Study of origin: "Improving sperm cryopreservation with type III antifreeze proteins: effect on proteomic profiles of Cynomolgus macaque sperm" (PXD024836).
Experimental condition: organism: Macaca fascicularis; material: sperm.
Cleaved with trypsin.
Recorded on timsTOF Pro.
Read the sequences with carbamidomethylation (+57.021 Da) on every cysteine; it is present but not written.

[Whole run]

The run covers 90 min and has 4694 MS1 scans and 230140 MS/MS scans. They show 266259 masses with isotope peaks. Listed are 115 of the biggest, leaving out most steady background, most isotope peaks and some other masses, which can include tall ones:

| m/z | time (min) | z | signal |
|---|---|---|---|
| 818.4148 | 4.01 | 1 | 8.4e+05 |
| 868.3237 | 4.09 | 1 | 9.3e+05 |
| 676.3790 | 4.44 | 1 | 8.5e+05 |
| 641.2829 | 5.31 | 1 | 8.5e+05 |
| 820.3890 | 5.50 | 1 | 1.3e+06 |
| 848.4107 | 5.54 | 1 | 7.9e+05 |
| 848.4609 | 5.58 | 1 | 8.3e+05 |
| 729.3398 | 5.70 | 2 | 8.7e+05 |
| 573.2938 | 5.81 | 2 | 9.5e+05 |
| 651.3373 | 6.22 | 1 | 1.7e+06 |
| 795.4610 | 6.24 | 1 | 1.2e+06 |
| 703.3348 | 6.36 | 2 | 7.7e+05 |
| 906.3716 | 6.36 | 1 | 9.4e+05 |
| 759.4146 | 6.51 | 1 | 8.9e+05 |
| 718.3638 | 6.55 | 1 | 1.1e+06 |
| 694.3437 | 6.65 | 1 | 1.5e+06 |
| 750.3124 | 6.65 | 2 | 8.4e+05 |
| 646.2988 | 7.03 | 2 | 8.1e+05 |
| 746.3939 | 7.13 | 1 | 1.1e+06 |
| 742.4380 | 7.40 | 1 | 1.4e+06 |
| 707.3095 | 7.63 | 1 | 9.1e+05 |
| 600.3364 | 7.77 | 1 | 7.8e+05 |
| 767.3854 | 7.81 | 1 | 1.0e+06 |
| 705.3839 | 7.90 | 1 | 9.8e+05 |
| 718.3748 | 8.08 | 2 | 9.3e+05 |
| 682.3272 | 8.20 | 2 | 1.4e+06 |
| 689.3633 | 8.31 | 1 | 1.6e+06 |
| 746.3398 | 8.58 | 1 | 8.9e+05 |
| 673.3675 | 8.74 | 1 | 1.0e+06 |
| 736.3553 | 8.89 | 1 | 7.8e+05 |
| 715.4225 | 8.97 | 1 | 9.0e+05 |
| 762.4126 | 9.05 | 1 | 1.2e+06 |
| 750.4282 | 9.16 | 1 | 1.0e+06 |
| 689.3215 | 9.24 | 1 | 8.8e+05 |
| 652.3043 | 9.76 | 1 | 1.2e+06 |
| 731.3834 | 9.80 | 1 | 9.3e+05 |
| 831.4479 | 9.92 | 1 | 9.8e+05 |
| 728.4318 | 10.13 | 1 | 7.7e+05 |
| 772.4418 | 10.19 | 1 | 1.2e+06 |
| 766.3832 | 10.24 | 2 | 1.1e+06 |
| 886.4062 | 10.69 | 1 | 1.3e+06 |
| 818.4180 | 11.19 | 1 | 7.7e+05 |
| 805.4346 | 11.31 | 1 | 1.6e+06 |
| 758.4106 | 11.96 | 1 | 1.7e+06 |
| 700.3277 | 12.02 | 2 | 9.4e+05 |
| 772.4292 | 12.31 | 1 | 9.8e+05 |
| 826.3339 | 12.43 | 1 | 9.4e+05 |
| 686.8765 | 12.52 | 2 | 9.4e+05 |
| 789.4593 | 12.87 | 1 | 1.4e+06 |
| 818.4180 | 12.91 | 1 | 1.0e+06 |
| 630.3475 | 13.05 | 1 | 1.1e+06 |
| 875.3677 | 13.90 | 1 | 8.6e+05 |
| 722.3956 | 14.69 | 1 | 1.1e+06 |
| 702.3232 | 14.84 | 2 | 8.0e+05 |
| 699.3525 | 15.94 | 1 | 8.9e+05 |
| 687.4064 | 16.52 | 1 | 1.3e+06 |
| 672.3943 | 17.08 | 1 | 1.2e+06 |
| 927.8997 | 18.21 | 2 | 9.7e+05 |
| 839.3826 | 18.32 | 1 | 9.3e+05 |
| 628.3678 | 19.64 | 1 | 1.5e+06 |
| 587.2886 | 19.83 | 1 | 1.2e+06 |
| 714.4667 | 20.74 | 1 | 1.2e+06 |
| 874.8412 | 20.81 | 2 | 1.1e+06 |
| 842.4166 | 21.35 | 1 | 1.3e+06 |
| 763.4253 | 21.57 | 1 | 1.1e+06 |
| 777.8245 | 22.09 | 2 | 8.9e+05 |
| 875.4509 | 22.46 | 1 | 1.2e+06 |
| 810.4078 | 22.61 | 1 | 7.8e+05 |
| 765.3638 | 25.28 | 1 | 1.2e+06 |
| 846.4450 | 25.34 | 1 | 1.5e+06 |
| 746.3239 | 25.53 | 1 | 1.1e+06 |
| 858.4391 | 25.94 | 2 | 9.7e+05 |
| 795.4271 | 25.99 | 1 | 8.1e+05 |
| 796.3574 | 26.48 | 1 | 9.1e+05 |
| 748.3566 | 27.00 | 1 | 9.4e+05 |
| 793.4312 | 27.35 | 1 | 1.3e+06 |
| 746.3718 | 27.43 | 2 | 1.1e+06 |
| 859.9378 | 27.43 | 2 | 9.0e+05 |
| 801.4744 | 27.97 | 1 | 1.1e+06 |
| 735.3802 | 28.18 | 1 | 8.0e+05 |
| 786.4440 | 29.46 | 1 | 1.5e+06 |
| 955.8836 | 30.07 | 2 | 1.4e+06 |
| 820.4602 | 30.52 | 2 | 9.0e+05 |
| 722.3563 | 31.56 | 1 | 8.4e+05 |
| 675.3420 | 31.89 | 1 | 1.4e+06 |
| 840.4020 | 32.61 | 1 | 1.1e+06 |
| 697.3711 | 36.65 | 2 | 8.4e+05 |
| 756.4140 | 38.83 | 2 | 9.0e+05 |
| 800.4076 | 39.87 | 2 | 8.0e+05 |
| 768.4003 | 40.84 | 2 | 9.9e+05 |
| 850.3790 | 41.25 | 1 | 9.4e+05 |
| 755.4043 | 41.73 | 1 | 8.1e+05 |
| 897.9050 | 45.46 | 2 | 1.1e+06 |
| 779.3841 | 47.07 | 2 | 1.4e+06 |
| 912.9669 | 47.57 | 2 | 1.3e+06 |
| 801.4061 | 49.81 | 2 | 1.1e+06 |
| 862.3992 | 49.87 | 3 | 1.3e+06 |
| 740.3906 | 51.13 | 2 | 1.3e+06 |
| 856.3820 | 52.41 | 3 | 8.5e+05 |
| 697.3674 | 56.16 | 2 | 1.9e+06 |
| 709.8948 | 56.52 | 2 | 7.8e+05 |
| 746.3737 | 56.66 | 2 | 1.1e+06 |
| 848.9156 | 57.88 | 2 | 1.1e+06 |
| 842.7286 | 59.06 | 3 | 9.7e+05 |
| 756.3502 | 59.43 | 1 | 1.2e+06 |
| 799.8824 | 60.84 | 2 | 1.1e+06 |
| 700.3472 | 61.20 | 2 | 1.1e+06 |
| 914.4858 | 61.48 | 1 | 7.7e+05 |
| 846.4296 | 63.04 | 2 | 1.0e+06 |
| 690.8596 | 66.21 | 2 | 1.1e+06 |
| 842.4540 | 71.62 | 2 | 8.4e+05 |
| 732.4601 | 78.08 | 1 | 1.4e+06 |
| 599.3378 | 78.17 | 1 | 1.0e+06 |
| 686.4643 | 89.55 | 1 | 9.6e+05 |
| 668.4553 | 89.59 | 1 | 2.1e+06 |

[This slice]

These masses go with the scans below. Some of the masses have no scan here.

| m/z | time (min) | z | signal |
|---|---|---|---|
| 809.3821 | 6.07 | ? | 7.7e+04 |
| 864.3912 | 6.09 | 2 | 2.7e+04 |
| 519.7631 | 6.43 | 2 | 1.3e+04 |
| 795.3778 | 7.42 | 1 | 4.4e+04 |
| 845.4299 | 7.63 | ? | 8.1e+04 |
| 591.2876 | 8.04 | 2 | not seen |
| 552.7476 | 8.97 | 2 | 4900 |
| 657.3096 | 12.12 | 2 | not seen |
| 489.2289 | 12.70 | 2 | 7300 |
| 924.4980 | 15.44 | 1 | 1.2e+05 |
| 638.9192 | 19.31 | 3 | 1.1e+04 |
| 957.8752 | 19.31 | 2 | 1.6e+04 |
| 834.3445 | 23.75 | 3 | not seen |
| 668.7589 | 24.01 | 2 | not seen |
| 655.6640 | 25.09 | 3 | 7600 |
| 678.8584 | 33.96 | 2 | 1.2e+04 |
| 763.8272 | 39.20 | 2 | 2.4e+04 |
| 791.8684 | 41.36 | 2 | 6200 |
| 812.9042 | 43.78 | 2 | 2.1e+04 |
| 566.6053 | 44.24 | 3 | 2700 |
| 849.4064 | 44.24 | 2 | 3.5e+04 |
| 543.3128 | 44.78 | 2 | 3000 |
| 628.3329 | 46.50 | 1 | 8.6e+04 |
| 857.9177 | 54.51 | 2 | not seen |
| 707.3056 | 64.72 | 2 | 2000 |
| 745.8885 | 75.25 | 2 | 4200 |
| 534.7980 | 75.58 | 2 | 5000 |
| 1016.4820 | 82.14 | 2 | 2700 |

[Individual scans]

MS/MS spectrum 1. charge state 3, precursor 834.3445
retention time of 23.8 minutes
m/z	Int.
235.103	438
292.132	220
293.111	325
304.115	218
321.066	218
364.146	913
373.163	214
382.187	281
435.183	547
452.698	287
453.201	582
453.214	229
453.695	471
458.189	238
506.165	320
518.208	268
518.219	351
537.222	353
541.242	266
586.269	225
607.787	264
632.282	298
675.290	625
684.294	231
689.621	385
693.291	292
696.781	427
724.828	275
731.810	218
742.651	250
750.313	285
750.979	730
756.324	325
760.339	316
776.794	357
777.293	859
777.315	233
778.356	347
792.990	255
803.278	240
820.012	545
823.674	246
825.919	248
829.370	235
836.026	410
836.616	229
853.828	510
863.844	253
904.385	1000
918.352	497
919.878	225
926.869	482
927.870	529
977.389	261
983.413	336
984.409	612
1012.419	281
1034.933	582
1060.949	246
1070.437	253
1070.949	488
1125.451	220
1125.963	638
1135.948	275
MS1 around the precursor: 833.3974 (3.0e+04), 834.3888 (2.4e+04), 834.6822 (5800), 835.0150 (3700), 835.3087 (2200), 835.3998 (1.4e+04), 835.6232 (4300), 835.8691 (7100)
Rank 1: AYEATLEK(carb)CCAAADPHECYAK, 90%
Identified fragments:
- y4, 541.242
- y7, 904.385
- y7++, 452.698
- y12++, 696.781
- y13++, 776.794
- y15++, 926.869
- y16++, 983.413
- b2, 235.103
- b3, 364.146
- b4, 435.183
- b7, 778.356
- y9-NH3++, 537.222
- y14-NH3++, 853.828
- y15-NH3++, 918.352
- y18-NH3++, 1060.949
- y19-NH3++, 1125.451
- b5-H2O, 518.219
- b7-H2O, 760.339

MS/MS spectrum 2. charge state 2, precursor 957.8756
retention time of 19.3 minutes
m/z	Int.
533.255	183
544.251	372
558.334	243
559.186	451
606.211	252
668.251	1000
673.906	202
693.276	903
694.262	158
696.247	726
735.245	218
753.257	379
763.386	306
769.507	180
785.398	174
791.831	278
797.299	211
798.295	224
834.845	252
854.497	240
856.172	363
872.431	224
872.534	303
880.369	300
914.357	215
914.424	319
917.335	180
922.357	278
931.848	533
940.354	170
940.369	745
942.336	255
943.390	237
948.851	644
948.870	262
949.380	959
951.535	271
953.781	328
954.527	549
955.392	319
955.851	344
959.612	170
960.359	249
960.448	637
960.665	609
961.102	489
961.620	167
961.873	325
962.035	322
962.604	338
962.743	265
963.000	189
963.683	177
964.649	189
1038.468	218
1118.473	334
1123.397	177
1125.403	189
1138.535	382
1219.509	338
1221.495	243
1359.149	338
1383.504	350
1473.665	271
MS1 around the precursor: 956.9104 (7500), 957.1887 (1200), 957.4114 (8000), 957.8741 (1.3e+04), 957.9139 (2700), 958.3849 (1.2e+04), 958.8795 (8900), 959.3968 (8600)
Rank 1: SCSHSHTYYVCGWDR, 99%
Identified fragments:
- y4, 533.255
- y5, 693.276
- y7, 955.392
- y8, 1118.473
- y9, 1219.509
- y14++, 914.357
- b5, 559.186
- b6, 696.247
- b7, 797.299
- b8, 960.359
- b8-H2O, 942.336
- a6, 668.251
- parent-H2O++, 948.870
- parent-NH3++, 949.380

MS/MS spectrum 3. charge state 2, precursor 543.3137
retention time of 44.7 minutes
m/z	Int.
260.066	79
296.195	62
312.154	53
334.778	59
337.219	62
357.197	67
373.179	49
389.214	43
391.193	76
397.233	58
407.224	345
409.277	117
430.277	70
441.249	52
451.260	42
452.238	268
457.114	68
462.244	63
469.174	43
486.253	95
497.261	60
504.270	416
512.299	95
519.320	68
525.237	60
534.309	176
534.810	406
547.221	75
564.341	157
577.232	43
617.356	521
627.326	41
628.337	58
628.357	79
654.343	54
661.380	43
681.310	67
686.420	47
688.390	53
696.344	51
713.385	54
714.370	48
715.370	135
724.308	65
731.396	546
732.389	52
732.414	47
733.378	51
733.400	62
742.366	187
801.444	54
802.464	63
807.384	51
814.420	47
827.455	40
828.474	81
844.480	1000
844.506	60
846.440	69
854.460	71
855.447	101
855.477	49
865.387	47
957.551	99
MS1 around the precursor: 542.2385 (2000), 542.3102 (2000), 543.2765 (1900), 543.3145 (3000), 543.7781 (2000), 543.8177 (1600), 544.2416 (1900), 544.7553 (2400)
Rank 1: QILNLLTDR, 99%
Identified fragments:
- y3, 391.193
- y4, 504.270
- y5, 617.356
- y6, 731.396
- y7, 844.480
- y8, 957.551
- y3-H2O, 373.179
- y6-H2O, 713.385
- y6-NH3, 714.370
- y6-H2O++, 357.197
- y7-NH3, 827.455
- b3-H2O, 337.219
- b4-H2O, 451.260
- b5-H2O, 564.341
- parent-H2O++, 534.309

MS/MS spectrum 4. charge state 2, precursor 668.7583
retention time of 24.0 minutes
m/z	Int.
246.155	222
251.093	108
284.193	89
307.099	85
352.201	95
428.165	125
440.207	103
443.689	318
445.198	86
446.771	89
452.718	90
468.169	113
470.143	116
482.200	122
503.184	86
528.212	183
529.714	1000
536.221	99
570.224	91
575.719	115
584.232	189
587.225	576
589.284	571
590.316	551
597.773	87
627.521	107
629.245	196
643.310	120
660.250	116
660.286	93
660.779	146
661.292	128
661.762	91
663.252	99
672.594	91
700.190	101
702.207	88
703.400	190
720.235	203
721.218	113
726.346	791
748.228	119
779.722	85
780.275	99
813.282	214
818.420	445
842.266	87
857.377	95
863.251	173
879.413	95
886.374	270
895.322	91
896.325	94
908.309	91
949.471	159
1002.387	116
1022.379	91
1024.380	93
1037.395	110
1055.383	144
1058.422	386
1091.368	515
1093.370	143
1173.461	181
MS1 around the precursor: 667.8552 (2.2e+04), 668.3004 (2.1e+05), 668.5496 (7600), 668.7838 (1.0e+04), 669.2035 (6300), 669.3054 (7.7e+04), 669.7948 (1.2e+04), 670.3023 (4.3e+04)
Rank 1: YDGDCHDLDAR, 99%
Identified fragments:
- y2, 246.155
- y5, 589.284
- y6, 726.346
- y7, 886.374
- y7++, 443.689
- y9, 1058.422
- y9++, 529.714
- y10, 1173.461
- y10++, 587.225
- b6, 748.228
- b7, 863.251
- b9, 1091.368
- a6, 720.235
- parent-NH3++, 660.250
- GDCH internal, 470.143

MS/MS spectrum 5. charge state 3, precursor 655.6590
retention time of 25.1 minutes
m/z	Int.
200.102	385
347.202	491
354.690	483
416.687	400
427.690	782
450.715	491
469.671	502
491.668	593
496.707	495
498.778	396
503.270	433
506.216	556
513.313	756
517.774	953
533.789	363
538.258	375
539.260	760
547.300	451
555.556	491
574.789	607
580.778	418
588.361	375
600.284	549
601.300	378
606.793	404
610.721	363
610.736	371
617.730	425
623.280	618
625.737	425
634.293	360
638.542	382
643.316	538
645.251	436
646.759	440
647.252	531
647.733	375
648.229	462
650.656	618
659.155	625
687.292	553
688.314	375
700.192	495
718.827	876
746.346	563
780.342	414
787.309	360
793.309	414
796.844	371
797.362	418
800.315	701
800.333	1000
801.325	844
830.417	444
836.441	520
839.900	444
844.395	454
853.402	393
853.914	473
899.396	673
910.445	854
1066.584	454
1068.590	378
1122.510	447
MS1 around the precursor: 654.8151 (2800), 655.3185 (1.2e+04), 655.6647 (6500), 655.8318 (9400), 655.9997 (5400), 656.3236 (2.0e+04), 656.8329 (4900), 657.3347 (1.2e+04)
Rank 1: MRPDDANVAGNVHGGTILK, 30%
Identified fragments:
- y6, 588.361
- y11, 1066.584
- y11++, 533.789
- b7, 800.333
- b8, 899.396
- b15++, 746.346
- b16++, 796.844
- b17++, 853.402
- y17-H2O++, 830.417
- b17-H2O++, 844.395

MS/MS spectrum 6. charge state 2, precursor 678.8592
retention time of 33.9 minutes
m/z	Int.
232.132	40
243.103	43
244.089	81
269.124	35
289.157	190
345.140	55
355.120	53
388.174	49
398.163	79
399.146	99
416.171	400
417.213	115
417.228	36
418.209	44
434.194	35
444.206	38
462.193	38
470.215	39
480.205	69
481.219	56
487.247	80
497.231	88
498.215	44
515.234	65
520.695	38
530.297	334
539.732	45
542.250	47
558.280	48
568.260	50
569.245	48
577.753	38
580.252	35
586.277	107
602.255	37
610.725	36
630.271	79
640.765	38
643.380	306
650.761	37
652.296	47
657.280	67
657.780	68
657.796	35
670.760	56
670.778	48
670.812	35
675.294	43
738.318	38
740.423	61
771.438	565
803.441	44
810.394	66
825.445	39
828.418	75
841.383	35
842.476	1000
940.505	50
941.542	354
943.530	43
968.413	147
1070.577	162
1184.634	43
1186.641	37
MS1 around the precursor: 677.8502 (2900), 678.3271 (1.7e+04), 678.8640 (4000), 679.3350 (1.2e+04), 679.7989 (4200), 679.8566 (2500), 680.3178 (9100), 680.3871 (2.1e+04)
Rank 1: ATNEVAQLIQGGR, 99%
Identified fragments:
- y3, 289.157
- y4, 417.213
- y5, 530.297
- y6, 643.380
- y7, 771.438
- y8, 842.476
- y9, 941.542
- y10, 1070.577
- y11, 1184.634
- b4, 416.171
- b5, 515.234
- b6, 586.277
- b9, 940.505
- y8-NH3, 825.445
- b3-H2O, 269.124
- b4-H2O, 398.163
- b4-NH3, 399.146
- b5-H2O, 497.231
- b5-NH3, 498.215
- b6-H2O, 568.260
- b6-NH3, 569.245
- b8-NH3, 810.394
- a5, 487.247
- a6, 558.280
- QGG internal, 243.103
- NE internal, 244.089
- TNEV internal, 444.206

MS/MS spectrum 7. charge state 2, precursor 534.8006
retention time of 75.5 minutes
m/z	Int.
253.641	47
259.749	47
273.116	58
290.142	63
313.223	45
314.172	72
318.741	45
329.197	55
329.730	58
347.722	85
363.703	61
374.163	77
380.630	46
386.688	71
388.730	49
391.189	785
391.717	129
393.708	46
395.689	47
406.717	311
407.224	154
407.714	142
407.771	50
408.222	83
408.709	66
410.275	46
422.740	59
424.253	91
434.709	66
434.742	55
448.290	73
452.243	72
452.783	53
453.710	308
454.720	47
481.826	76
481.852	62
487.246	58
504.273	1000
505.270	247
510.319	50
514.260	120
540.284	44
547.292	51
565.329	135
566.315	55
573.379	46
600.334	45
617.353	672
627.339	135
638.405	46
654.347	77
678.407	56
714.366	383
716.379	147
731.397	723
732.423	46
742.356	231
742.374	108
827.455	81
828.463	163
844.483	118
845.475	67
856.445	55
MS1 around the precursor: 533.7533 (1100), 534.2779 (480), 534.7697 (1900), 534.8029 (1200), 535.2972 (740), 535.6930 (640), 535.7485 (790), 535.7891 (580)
Relative to scan 3, the neutral mass is about 17.03 Da lighter. Shared peaks include that scan's y3, y4, y5, y6 and y7.
Rank 1: (pyro)-QILNLLTDR, 99%
Identified fragments:
- y2, 290.142
- y3, 391.189
- y4, 504.273
- y5, 617.353
- y6, 731.397
- y7, 844.483
- y7++, 422.740
- b4, 452.243
- b5, 565.329
- b6, 678.407
- y2-NH3, 273.116
- y3-NH3, 374.163
- y4-NH3, 487.246
- y5-NH3, 600.334
- y6-NH3, 714.366
- y7-NH3, 827.455
- a4, 424.253

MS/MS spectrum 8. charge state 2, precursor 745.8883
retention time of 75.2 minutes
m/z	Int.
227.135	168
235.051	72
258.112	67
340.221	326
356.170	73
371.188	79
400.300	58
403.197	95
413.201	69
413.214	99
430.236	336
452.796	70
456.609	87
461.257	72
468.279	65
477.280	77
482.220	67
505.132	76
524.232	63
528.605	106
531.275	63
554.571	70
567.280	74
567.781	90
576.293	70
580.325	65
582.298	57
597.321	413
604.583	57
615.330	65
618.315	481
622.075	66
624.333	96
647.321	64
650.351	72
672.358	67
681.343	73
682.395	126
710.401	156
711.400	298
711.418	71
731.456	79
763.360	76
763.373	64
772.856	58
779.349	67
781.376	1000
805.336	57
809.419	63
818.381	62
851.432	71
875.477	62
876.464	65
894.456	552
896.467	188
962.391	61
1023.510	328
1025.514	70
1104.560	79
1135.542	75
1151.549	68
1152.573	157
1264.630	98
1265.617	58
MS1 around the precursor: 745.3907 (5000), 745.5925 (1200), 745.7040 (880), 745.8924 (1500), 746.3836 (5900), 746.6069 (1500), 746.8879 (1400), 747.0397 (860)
Rank 1: (ac)-ALLQELYSTPASR, 99%
Identified fragments:
- y4, 430.236
- y5, 531.275
- y6, 618.315
- y7, 781.376
- y8, 894.456
- y9, 1023.510
- y10, 1151.549
- y10++, 576.293
- y11, 1264.630
- b2, 227.135
- b3, 340.221
- b4, 468.279
- b5, 597.321
- b6, 710.401
- y4-NH3, 413.214
- y7-H2O, 763.373
- y8-H2O, 876.464
- y10-H2O++, 567.280
- y10-NH3++, 567.781
- LQE internal, 371.188

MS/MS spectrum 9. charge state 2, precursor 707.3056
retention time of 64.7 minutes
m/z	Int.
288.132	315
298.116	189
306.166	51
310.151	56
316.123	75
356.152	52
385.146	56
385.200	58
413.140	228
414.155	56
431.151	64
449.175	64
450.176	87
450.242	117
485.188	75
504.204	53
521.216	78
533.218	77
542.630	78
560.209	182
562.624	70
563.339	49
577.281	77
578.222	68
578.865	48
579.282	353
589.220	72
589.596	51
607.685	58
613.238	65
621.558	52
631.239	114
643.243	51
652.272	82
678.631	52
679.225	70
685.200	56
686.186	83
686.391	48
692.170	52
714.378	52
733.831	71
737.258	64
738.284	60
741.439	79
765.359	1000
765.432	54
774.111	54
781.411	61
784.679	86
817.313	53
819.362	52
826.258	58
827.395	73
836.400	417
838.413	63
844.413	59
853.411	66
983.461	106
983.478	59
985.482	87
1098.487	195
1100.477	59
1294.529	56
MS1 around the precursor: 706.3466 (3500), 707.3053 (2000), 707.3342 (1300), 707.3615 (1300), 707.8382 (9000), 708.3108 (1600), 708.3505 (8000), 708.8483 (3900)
Rank 1: EWDFAWEQFR, 99%
Identified fragments:
- y3, 450.242
- y4, 579.282
- y5, 765.359
- y6, 836.400
- y7, 983.478
- y8, 1098.487
- b2, 316.123
- b3, 431.151
- b4, 578.222
- y6-NH3, 819.362
- b2-H2O, 298.116
- b3-H2O, 413.140
- b4-H2O, 560.209
- b5-H2O, 631.239
- b6-H2O, 817.313
- a2, 288.132
- WDF internal, 449.175

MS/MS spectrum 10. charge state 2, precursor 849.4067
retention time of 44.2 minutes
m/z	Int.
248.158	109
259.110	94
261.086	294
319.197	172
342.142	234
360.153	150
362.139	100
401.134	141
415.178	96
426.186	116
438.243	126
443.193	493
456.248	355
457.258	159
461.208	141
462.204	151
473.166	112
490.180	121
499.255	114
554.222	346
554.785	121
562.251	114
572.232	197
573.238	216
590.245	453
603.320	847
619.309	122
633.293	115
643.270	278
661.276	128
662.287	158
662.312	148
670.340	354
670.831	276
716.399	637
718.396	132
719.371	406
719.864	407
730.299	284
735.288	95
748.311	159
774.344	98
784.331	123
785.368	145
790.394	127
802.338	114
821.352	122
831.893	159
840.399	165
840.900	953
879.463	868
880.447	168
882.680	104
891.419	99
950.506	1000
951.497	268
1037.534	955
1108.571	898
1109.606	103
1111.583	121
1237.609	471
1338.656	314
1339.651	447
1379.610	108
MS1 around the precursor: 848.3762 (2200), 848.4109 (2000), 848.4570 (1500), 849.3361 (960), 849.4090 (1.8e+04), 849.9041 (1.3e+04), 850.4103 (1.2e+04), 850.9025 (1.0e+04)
Rank 1: EMVTEASAYLFHATK, 99%
Identified fragments:
- y2, 248.158
- y3, 319.197
- y4, 456.248
- y5, 603.320
- y6, 716.399
- y7, 879.463
- y8, 950.506
- y9, 1037.534
- y10, 1108.571
- y10++, 554.785
- y11, 1237.609
- y11++, 619.309
- y12, 1338.656
- y13++, 719.371
- b2, 261.086
- b3, 360.153
- b4, 461.208
- b5, 590.245
- b6, 661.276
- b7, 748.311
- b12, 1379.610
- y4-H2O, 438.243
- b3-H2O, 342.142
- b4-H2O, 443.193
- b5-H2O, 572.232
- b6-H2O, 643.270
- b7-H2O, 730.299
- a5, 562.251
- parent-H2O++, 840.399
- parent-NH3++, 840.900
- y12 13C, 1339.651

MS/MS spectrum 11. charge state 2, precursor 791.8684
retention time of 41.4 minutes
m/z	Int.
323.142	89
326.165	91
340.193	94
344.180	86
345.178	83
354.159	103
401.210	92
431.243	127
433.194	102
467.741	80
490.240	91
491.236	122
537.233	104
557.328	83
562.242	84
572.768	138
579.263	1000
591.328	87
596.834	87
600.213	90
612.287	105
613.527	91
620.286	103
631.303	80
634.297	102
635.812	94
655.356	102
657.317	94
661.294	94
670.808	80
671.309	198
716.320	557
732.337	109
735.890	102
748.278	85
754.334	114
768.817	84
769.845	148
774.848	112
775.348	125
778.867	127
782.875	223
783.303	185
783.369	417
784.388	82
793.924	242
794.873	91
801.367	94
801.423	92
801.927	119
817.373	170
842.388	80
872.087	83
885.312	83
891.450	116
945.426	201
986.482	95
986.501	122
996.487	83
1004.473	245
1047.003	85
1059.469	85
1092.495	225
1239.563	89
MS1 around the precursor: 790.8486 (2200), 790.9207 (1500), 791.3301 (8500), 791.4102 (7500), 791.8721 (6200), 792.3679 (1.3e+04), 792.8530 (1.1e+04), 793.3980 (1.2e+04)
Rank 1: EITFFQTHPCFR, 99%
Identified fragments:
- y4, 579.263
- y5, 716.320
- y6, 817.373
- y7, 945.426
- y8, 1092.495
- y9, 1239.563
- y9++, 620.286
- y10++, 670.808
- b3, 344.180
- b8, 1004.473
- y4-NH3, 562.242
- b3-H2O, 326.165
- parent-H2O++, 782.875
- parent-NH3++, 783.369

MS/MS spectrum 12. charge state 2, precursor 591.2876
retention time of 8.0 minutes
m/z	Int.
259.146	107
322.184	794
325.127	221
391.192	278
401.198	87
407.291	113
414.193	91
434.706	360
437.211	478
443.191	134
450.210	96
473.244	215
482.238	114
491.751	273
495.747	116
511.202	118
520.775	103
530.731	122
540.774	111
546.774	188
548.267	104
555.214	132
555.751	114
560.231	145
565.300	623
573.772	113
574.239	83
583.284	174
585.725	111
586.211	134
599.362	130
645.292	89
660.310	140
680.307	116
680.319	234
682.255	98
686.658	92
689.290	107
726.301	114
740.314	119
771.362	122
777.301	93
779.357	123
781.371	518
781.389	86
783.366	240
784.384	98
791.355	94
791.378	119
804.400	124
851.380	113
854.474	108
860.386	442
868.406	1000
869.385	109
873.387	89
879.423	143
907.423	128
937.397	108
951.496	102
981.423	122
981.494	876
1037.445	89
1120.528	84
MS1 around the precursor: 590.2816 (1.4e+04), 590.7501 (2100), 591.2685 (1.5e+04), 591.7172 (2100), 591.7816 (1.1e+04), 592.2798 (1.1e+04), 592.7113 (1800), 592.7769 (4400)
Rank 1: AELSTDKDFR, 99%
Identified fragments:
- y2, 322.184
- y3, 437.211
- y4, 565.300
- y5, 680.319
- y6, 781.389
- y6++, 391.192
- y7, 868.406
- y7++, 434.706
- y8, 981.494
- b4, 401.198
- b8, 860.386
- y4-NH3, 548.267
- y7-NH3, 851.380
- y8-H2O++, 482.238
- y9-H2O++, 546.774

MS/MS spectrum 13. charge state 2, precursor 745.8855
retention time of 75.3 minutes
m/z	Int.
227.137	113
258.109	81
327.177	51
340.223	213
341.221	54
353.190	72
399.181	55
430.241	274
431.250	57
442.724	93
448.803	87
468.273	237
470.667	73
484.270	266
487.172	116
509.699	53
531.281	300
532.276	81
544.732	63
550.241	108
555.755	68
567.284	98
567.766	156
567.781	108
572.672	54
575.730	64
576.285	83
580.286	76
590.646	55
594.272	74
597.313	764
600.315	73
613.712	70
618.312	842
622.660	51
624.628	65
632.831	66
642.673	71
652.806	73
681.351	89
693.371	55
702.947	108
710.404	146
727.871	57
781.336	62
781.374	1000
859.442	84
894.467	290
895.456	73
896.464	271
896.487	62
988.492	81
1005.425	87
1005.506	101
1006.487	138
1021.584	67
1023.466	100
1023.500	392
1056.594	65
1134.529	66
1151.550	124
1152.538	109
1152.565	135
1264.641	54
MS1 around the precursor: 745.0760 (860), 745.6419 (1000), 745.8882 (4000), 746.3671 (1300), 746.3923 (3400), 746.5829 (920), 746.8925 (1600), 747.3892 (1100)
Same precursor as scan 8 and at about the same time. Shared peaks include that scan's y5, y6, y7, y8, y9, y10, y10++ and y11.
Rank 1: (ac)-ALLQELYSTPASR, 99%
Identified fragments:
- y4, 430.241
- y5, 531.281
- y6, 618.312
- y7, 781.374
- y8, 894.467
- y9, 1023.500
- y10, 1151.550
- y10++, 576.285
- y11, 1264.641
- y11++, 632.831
- b2, 227.137
- b3, 340.223
- b4, 468.273
- b5, 597.313
- b6, 710.404
- y6-H2O, 600.315
- y9-H2O, 1005.506
- y9-NH3, 1006.487
- y10-NH3, 1134.529
- y10-H2O++, 567.284
- y10-NH3++, 567.781
- b5-NH3, 580.286
- b6-NH3, 693.371
- LLQE internal, 484.270

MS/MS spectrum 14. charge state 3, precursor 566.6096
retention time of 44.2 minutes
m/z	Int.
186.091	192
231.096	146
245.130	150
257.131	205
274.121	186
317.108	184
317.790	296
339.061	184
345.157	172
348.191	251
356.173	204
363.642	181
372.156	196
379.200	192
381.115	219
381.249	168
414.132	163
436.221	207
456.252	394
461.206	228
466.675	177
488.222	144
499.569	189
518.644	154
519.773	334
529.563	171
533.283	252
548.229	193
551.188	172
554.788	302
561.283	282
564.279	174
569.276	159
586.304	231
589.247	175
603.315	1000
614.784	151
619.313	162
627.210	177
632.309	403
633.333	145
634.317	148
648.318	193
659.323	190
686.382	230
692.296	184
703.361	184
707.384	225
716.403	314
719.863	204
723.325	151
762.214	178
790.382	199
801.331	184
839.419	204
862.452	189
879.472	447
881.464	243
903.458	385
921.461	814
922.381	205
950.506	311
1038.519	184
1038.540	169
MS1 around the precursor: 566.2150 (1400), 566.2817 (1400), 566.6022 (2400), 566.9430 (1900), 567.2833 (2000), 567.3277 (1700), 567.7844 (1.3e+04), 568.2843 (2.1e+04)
Same neutral mass as scan 10, in a different charge state and at about the same time. Recurring here: that scan's b4, y4, y5, y6, y7, y8, y10++ and y11++.
Rank 1: EMVTEASAYLFHATK, 99%
Identified fragments:
- y4, 456.252
- y5, 603.315
- y6, 716.403
- y7, 879.472
- y8, 950.506
- y10++, 554.788
- y11++, 619.313
- b4, 461.206
- y5-NH3, 586.304
- y7-NH3, 862.452
- b8-H2O, 801.331
- AYL internal, 348.191
- YLFH internal, 561.283

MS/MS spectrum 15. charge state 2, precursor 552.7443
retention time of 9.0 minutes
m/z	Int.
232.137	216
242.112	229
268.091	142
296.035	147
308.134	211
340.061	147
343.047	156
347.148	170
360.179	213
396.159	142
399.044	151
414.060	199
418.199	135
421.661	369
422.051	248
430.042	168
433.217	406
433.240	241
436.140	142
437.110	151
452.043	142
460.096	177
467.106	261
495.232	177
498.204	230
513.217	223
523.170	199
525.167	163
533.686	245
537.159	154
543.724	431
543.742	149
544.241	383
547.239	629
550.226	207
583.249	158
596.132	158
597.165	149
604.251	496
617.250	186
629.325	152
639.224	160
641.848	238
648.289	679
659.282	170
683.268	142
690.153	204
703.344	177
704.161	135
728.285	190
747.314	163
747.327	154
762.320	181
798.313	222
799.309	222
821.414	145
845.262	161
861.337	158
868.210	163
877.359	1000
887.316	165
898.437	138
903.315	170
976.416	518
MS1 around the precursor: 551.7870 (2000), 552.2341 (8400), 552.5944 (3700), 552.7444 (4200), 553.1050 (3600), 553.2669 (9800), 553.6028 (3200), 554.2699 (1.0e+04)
Rank 1: QVDNTDAEGR, 99%
Identified fragments:
- y2, 232.137
- y5, 547.239
- y6, 648.289
- y7, 762.320
- y8, 877.359
- y9, 976.416
- parent-H2O++, 543.742
- parent-NH3++, 544.241

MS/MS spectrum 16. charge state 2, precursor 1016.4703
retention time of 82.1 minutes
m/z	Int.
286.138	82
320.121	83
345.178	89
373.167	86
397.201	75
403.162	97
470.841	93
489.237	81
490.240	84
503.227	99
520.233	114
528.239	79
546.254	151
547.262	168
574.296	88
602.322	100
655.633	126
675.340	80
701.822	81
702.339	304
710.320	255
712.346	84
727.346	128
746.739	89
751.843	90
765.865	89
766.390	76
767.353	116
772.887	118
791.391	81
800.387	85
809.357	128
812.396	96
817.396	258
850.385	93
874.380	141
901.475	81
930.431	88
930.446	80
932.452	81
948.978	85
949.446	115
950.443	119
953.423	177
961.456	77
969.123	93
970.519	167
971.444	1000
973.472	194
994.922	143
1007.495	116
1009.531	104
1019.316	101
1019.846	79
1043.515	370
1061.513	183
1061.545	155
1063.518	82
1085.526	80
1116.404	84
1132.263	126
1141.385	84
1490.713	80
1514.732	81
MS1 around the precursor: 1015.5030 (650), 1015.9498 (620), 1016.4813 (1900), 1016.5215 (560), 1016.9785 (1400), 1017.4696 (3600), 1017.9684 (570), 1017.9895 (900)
Rank 1: VEGSFPVTMLPGDGVGPELM, 90%
Identified fragments:
- y4, 489.237
- y5, 546.254
- y7, 702.339
- y9, 874.380
- y10, 971.444
- b3, 286.138
- b4, 373.167
- b5, 520.233
- b8, 817.396
- b10, 1061.545
- y5-H2O, 528.239
- y10-H2O, 953.423
- b9-H2O, 930.446
- b10-H2O, 1043.515
- parent-H2O++, 1007.495

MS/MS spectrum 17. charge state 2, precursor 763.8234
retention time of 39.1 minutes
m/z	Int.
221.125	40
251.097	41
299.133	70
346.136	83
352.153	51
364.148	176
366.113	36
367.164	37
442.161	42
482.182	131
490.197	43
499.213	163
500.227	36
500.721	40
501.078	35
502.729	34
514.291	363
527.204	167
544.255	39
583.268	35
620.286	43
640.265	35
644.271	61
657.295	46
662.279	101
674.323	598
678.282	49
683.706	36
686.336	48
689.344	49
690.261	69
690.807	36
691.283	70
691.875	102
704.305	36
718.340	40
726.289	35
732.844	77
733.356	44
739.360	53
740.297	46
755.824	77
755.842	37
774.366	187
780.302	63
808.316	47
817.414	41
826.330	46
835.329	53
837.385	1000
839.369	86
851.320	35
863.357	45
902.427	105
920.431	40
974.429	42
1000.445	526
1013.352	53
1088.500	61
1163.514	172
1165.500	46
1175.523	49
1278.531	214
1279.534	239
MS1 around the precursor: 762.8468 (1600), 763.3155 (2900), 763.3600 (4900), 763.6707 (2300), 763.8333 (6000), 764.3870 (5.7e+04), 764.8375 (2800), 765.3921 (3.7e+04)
Rank 1: FTDYYYCPELR, 99%
Identified fragments:
- y4, 514.291
- y5, 674.323
- y6, 837.385
- y7, 1000.445
- y7++, 500.721
- y8, 1163.514
- y9, 1278.531
- b3, 364.148
- b4, 527.204
- b5, 690.261
- b7, 1013.352
- y5-NH3, 657.295
- b3-H2O, 346.136
- b6-H2O, 835.329
- a2, 221.125
- a4, 499.213
- a5, 662.279
- y9 13C, 1279.534

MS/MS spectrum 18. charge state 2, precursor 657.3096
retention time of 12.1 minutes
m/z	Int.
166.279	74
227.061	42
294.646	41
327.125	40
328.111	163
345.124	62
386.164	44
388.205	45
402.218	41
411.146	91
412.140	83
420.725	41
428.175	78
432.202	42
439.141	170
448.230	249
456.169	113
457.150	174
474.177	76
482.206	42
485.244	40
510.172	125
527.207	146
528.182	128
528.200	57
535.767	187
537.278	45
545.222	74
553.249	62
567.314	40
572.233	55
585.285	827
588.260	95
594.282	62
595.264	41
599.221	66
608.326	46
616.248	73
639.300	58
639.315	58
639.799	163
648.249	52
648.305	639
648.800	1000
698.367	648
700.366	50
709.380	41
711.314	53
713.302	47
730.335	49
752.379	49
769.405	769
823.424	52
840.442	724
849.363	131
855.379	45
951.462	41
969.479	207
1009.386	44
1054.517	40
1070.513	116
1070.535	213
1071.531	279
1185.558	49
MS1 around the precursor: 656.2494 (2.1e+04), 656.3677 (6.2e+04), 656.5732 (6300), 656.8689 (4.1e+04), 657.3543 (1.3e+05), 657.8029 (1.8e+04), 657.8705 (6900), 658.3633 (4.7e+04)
Rank 1: QDTEAALHCLR, 99%
Identified fragments:
- y3, 448.230
- y4, 585.285
- y5, 698.367
- y6, 769.405
- y7, 840.442
- y7++, 420.725
- y8, 969.479
- y8++, 485.244
- y9, 1070.535
- y9++, 535.767
- y10, 1185.558
- b4, 474.177
- b5, 545.222
- b6, 616.248
- y6-NH3, 752.379
- y7-NH3, 823.424
- y8-H2O, 951.462
- b2-NH3, 227.061
- b3-H2O, 327.125
- b3-NH3, 328.111
- b4-H2O, 456.169
- b4-NH3, 457.150
- b5-H2O, 527.207
- b5-NH3, 528.182
- b6-NH3, 599.221
- b7-H2O, 711.314
- b8-NH3, 849.363
- b9-NH3, 1009.386
- a6, 588.260
- parent-H2O++, 648.305
- parent-NH3++, 648.800
- y9 13C, 1071.531

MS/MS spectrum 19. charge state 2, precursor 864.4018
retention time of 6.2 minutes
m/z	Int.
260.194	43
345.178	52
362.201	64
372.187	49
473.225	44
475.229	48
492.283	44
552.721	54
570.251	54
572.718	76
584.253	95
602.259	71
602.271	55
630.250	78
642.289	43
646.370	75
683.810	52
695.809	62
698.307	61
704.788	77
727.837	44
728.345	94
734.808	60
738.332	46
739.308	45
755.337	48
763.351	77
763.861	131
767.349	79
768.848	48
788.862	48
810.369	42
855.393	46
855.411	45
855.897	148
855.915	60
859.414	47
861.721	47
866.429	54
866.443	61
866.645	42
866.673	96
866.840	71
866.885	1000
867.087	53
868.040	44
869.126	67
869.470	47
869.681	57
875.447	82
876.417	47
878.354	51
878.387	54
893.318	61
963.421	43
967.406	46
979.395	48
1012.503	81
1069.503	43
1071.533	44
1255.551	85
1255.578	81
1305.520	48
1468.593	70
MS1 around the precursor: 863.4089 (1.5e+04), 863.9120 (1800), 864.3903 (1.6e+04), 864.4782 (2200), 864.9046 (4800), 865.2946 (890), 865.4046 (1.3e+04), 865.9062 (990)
Rank 1: TTAAQEGGHNDGVETIK, 99%
Identified fragments:
- y2, 260.194
- y6, 646.370
- y8, 875.447
- y9, 1012.503
- y10, 1069.503
- y12, 1255.578
- y14++, 727.837
- y15++, 763.351
- b4, 345.178
- b5, 473.225
- b6, 602.271
- b10, 967.406
- b15, 1468.593
- b15++, 734.808
- y13-NH3++, 683.810
- b6-H2O, 584.253
- b8-H2O, 698.307
- parent-H2O++, 855.411
- parent-NH3++, 855.897
- parent-H2O++ 13C, 855.915

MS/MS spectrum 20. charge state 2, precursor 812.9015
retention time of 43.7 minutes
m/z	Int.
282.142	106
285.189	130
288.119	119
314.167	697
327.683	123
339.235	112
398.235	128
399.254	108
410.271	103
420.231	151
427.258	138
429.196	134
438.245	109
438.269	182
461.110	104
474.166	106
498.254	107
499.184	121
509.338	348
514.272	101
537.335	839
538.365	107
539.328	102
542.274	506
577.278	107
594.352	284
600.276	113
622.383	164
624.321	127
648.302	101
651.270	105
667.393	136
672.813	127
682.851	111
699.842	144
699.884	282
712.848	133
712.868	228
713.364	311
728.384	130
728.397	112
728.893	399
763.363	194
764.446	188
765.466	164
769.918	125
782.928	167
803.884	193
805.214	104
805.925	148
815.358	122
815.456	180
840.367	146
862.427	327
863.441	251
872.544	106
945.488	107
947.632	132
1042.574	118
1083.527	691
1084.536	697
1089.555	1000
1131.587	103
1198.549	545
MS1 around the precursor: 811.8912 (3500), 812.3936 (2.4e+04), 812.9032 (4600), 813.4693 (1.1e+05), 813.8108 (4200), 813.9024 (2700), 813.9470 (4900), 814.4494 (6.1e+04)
Rank 1: AELIDPSFQWHGPK, 80%
Identified fragments:
- y4, 438.245
- y5, 624.321
- y9, 1083.527
- y10, 1198.549
- y12++, 712.868
- b3, 314.167
- b4, 427.258
- b5, 542.274
- y4-H2O, 420.231
- a4, 399.254
- parent-H2O++, 803.884
- y12++ 13C, 713.364
- y9 13C, 1084.536

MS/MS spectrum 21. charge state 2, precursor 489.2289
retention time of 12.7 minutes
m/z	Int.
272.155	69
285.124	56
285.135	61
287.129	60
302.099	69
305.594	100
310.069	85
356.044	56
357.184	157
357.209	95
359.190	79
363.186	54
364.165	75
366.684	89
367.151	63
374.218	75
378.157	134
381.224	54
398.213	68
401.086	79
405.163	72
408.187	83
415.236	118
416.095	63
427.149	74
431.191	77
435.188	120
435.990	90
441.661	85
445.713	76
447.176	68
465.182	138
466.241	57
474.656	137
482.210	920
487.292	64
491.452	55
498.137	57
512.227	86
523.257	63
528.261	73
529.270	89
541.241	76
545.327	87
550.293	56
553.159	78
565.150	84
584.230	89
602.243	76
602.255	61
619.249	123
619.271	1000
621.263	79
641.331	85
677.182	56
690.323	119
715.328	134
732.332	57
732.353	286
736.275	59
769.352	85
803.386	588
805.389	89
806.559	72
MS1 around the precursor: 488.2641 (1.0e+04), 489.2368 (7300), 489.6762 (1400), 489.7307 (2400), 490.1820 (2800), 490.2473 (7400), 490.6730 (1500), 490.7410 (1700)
Rank 1: SSALHFCR, 99%
Identified fragments:
- y3, 482.210
- y4, 619.271
- y5, 732.353
- y5++, 366.684
- y6, 803.386
- y7++, 445.713
- b4, 359.190
- y3-NH3, 465.182
- y4-NH3, 602.255
- y5-NH3, 715.328
- LHF internal, 398.213

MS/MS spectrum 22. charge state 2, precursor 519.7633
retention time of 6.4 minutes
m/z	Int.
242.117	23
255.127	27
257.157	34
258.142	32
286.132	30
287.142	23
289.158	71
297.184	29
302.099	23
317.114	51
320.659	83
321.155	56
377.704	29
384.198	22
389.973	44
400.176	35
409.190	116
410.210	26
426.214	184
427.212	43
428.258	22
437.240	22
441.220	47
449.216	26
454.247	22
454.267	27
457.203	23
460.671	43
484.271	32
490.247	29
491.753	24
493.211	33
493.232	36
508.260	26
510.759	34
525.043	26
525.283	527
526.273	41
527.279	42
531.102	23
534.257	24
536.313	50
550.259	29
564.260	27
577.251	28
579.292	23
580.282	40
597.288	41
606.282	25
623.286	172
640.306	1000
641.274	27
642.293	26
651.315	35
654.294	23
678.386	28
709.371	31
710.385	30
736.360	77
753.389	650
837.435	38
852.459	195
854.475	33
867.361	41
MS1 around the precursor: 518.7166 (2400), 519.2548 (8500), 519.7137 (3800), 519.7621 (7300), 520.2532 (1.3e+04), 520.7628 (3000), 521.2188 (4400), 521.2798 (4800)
Rank 1: GEVIDVHNR, 99%
Identified fragments:
- y2, 289.158
- y3, 426.214
- y4, 525.283
- y5, 640.306
- y5++, 320.659
- y6, 753.389
- y7, 852.459
- b3, 286.132
- y3-NH3, 409.190
- y4-NH3, 508.260
- y5-NH3, 623.286
- y6-NH3, 736.360
- a3, 258.142
- parent-H2O++, 510.759

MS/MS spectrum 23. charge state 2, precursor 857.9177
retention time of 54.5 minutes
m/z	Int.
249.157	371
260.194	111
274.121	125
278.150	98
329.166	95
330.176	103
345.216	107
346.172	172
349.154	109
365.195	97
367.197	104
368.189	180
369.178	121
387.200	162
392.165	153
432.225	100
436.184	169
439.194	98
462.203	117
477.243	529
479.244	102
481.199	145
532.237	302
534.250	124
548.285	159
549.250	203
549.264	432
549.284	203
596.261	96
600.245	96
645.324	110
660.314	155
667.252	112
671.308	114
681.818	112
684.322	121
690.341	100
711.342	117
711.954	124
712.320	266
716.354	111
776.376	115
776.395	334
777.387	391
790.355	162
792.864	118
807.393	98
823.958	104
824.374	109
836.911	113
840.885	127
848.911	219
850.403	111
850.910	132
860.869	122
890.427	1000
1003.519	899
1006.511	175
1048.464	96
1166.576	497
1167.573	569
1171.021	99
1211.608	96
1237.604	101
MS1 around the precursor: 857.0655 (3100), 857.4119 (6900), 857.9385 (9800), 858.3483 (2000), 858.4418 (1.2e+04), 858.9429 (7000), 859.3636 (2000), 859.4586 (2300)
Rank 1: LYSNAYLNDLAGCIK, 99%
Identified fragments:
- y2, 260.194
- y4, 477.243
- y5, 548.285
- y7, 776.395
- y8, 890.427
- y9, 1003.519
- y10, 1166.576
- y11, 1237.604
- b5, 549.264
- b6, 712.320
- b10, 1167.573
- y13-NH3++, 711.342
- y14-NH3++, 792.864
- b3-H2O, 346.172
- b5-NH3, 532.237
- b7-H2O, 807.393
- a2, 249.157
- parent-H2O++, 848.911
- CI internal, 274.121

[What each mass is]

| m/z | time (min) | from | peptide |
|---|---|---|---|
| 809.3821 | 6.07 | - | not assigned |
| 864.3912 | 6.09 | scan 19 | TTAAQEGGHNDGVETIK |
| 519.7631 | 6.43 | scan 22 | GEVIDVHNR |
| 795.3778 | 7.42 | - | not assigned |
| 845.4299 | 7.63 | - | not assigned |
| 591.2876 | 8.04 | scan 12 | AELSTDKDFR |
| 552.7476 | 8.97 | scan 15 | QVDNTDAEGR |
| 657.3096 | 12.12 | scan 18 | QDTEAALHCLR |
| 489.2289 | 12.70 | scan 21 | SSALHFCR |
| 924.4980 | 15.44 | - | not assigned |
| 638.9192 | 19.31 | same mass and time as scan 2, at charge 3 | SCSHSHTYYVCGWDR |
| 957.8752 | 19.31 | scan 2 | SCSHSHTYYVCGWDR |
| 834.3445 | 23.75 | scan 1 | AYEATLEK(carb)CCAAADPHECYAK |
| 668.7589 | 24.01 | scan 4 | YDGDCHDLDAR |
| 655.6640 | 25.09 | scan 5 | MRPDDANVAGNVHGGTILK (only a guess) |
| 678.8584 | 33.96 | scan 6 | ATNEVAQLIQGGR |
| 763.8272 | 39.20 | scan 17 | FTDYYYCPELR |
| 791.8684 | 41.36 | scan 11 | EITFFQTHPCFR |
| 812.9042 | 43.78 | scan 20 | AELIDPSFQWHGPK (uncertain) |
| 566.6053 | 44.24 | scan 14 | EMVTEASAYLFHATK |
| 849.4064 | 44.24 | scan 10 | EMVTEASAYLFHATK |
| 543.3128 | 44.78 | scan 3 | QILNLLTDR |
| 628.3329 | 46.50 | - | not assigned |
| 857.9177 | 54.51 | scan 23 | LYSNAYLNDLAGCIK |
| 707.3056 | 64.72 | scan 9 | EWDFAWEQFR |
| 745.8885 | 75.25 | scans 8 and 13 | (ac)-ALLQELYSTPASR |
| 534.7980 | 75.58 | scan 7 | (pyro)-QILNLLTDR |
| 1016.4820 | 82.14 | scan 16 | VEGSFPVTMLPGDGVGPELM |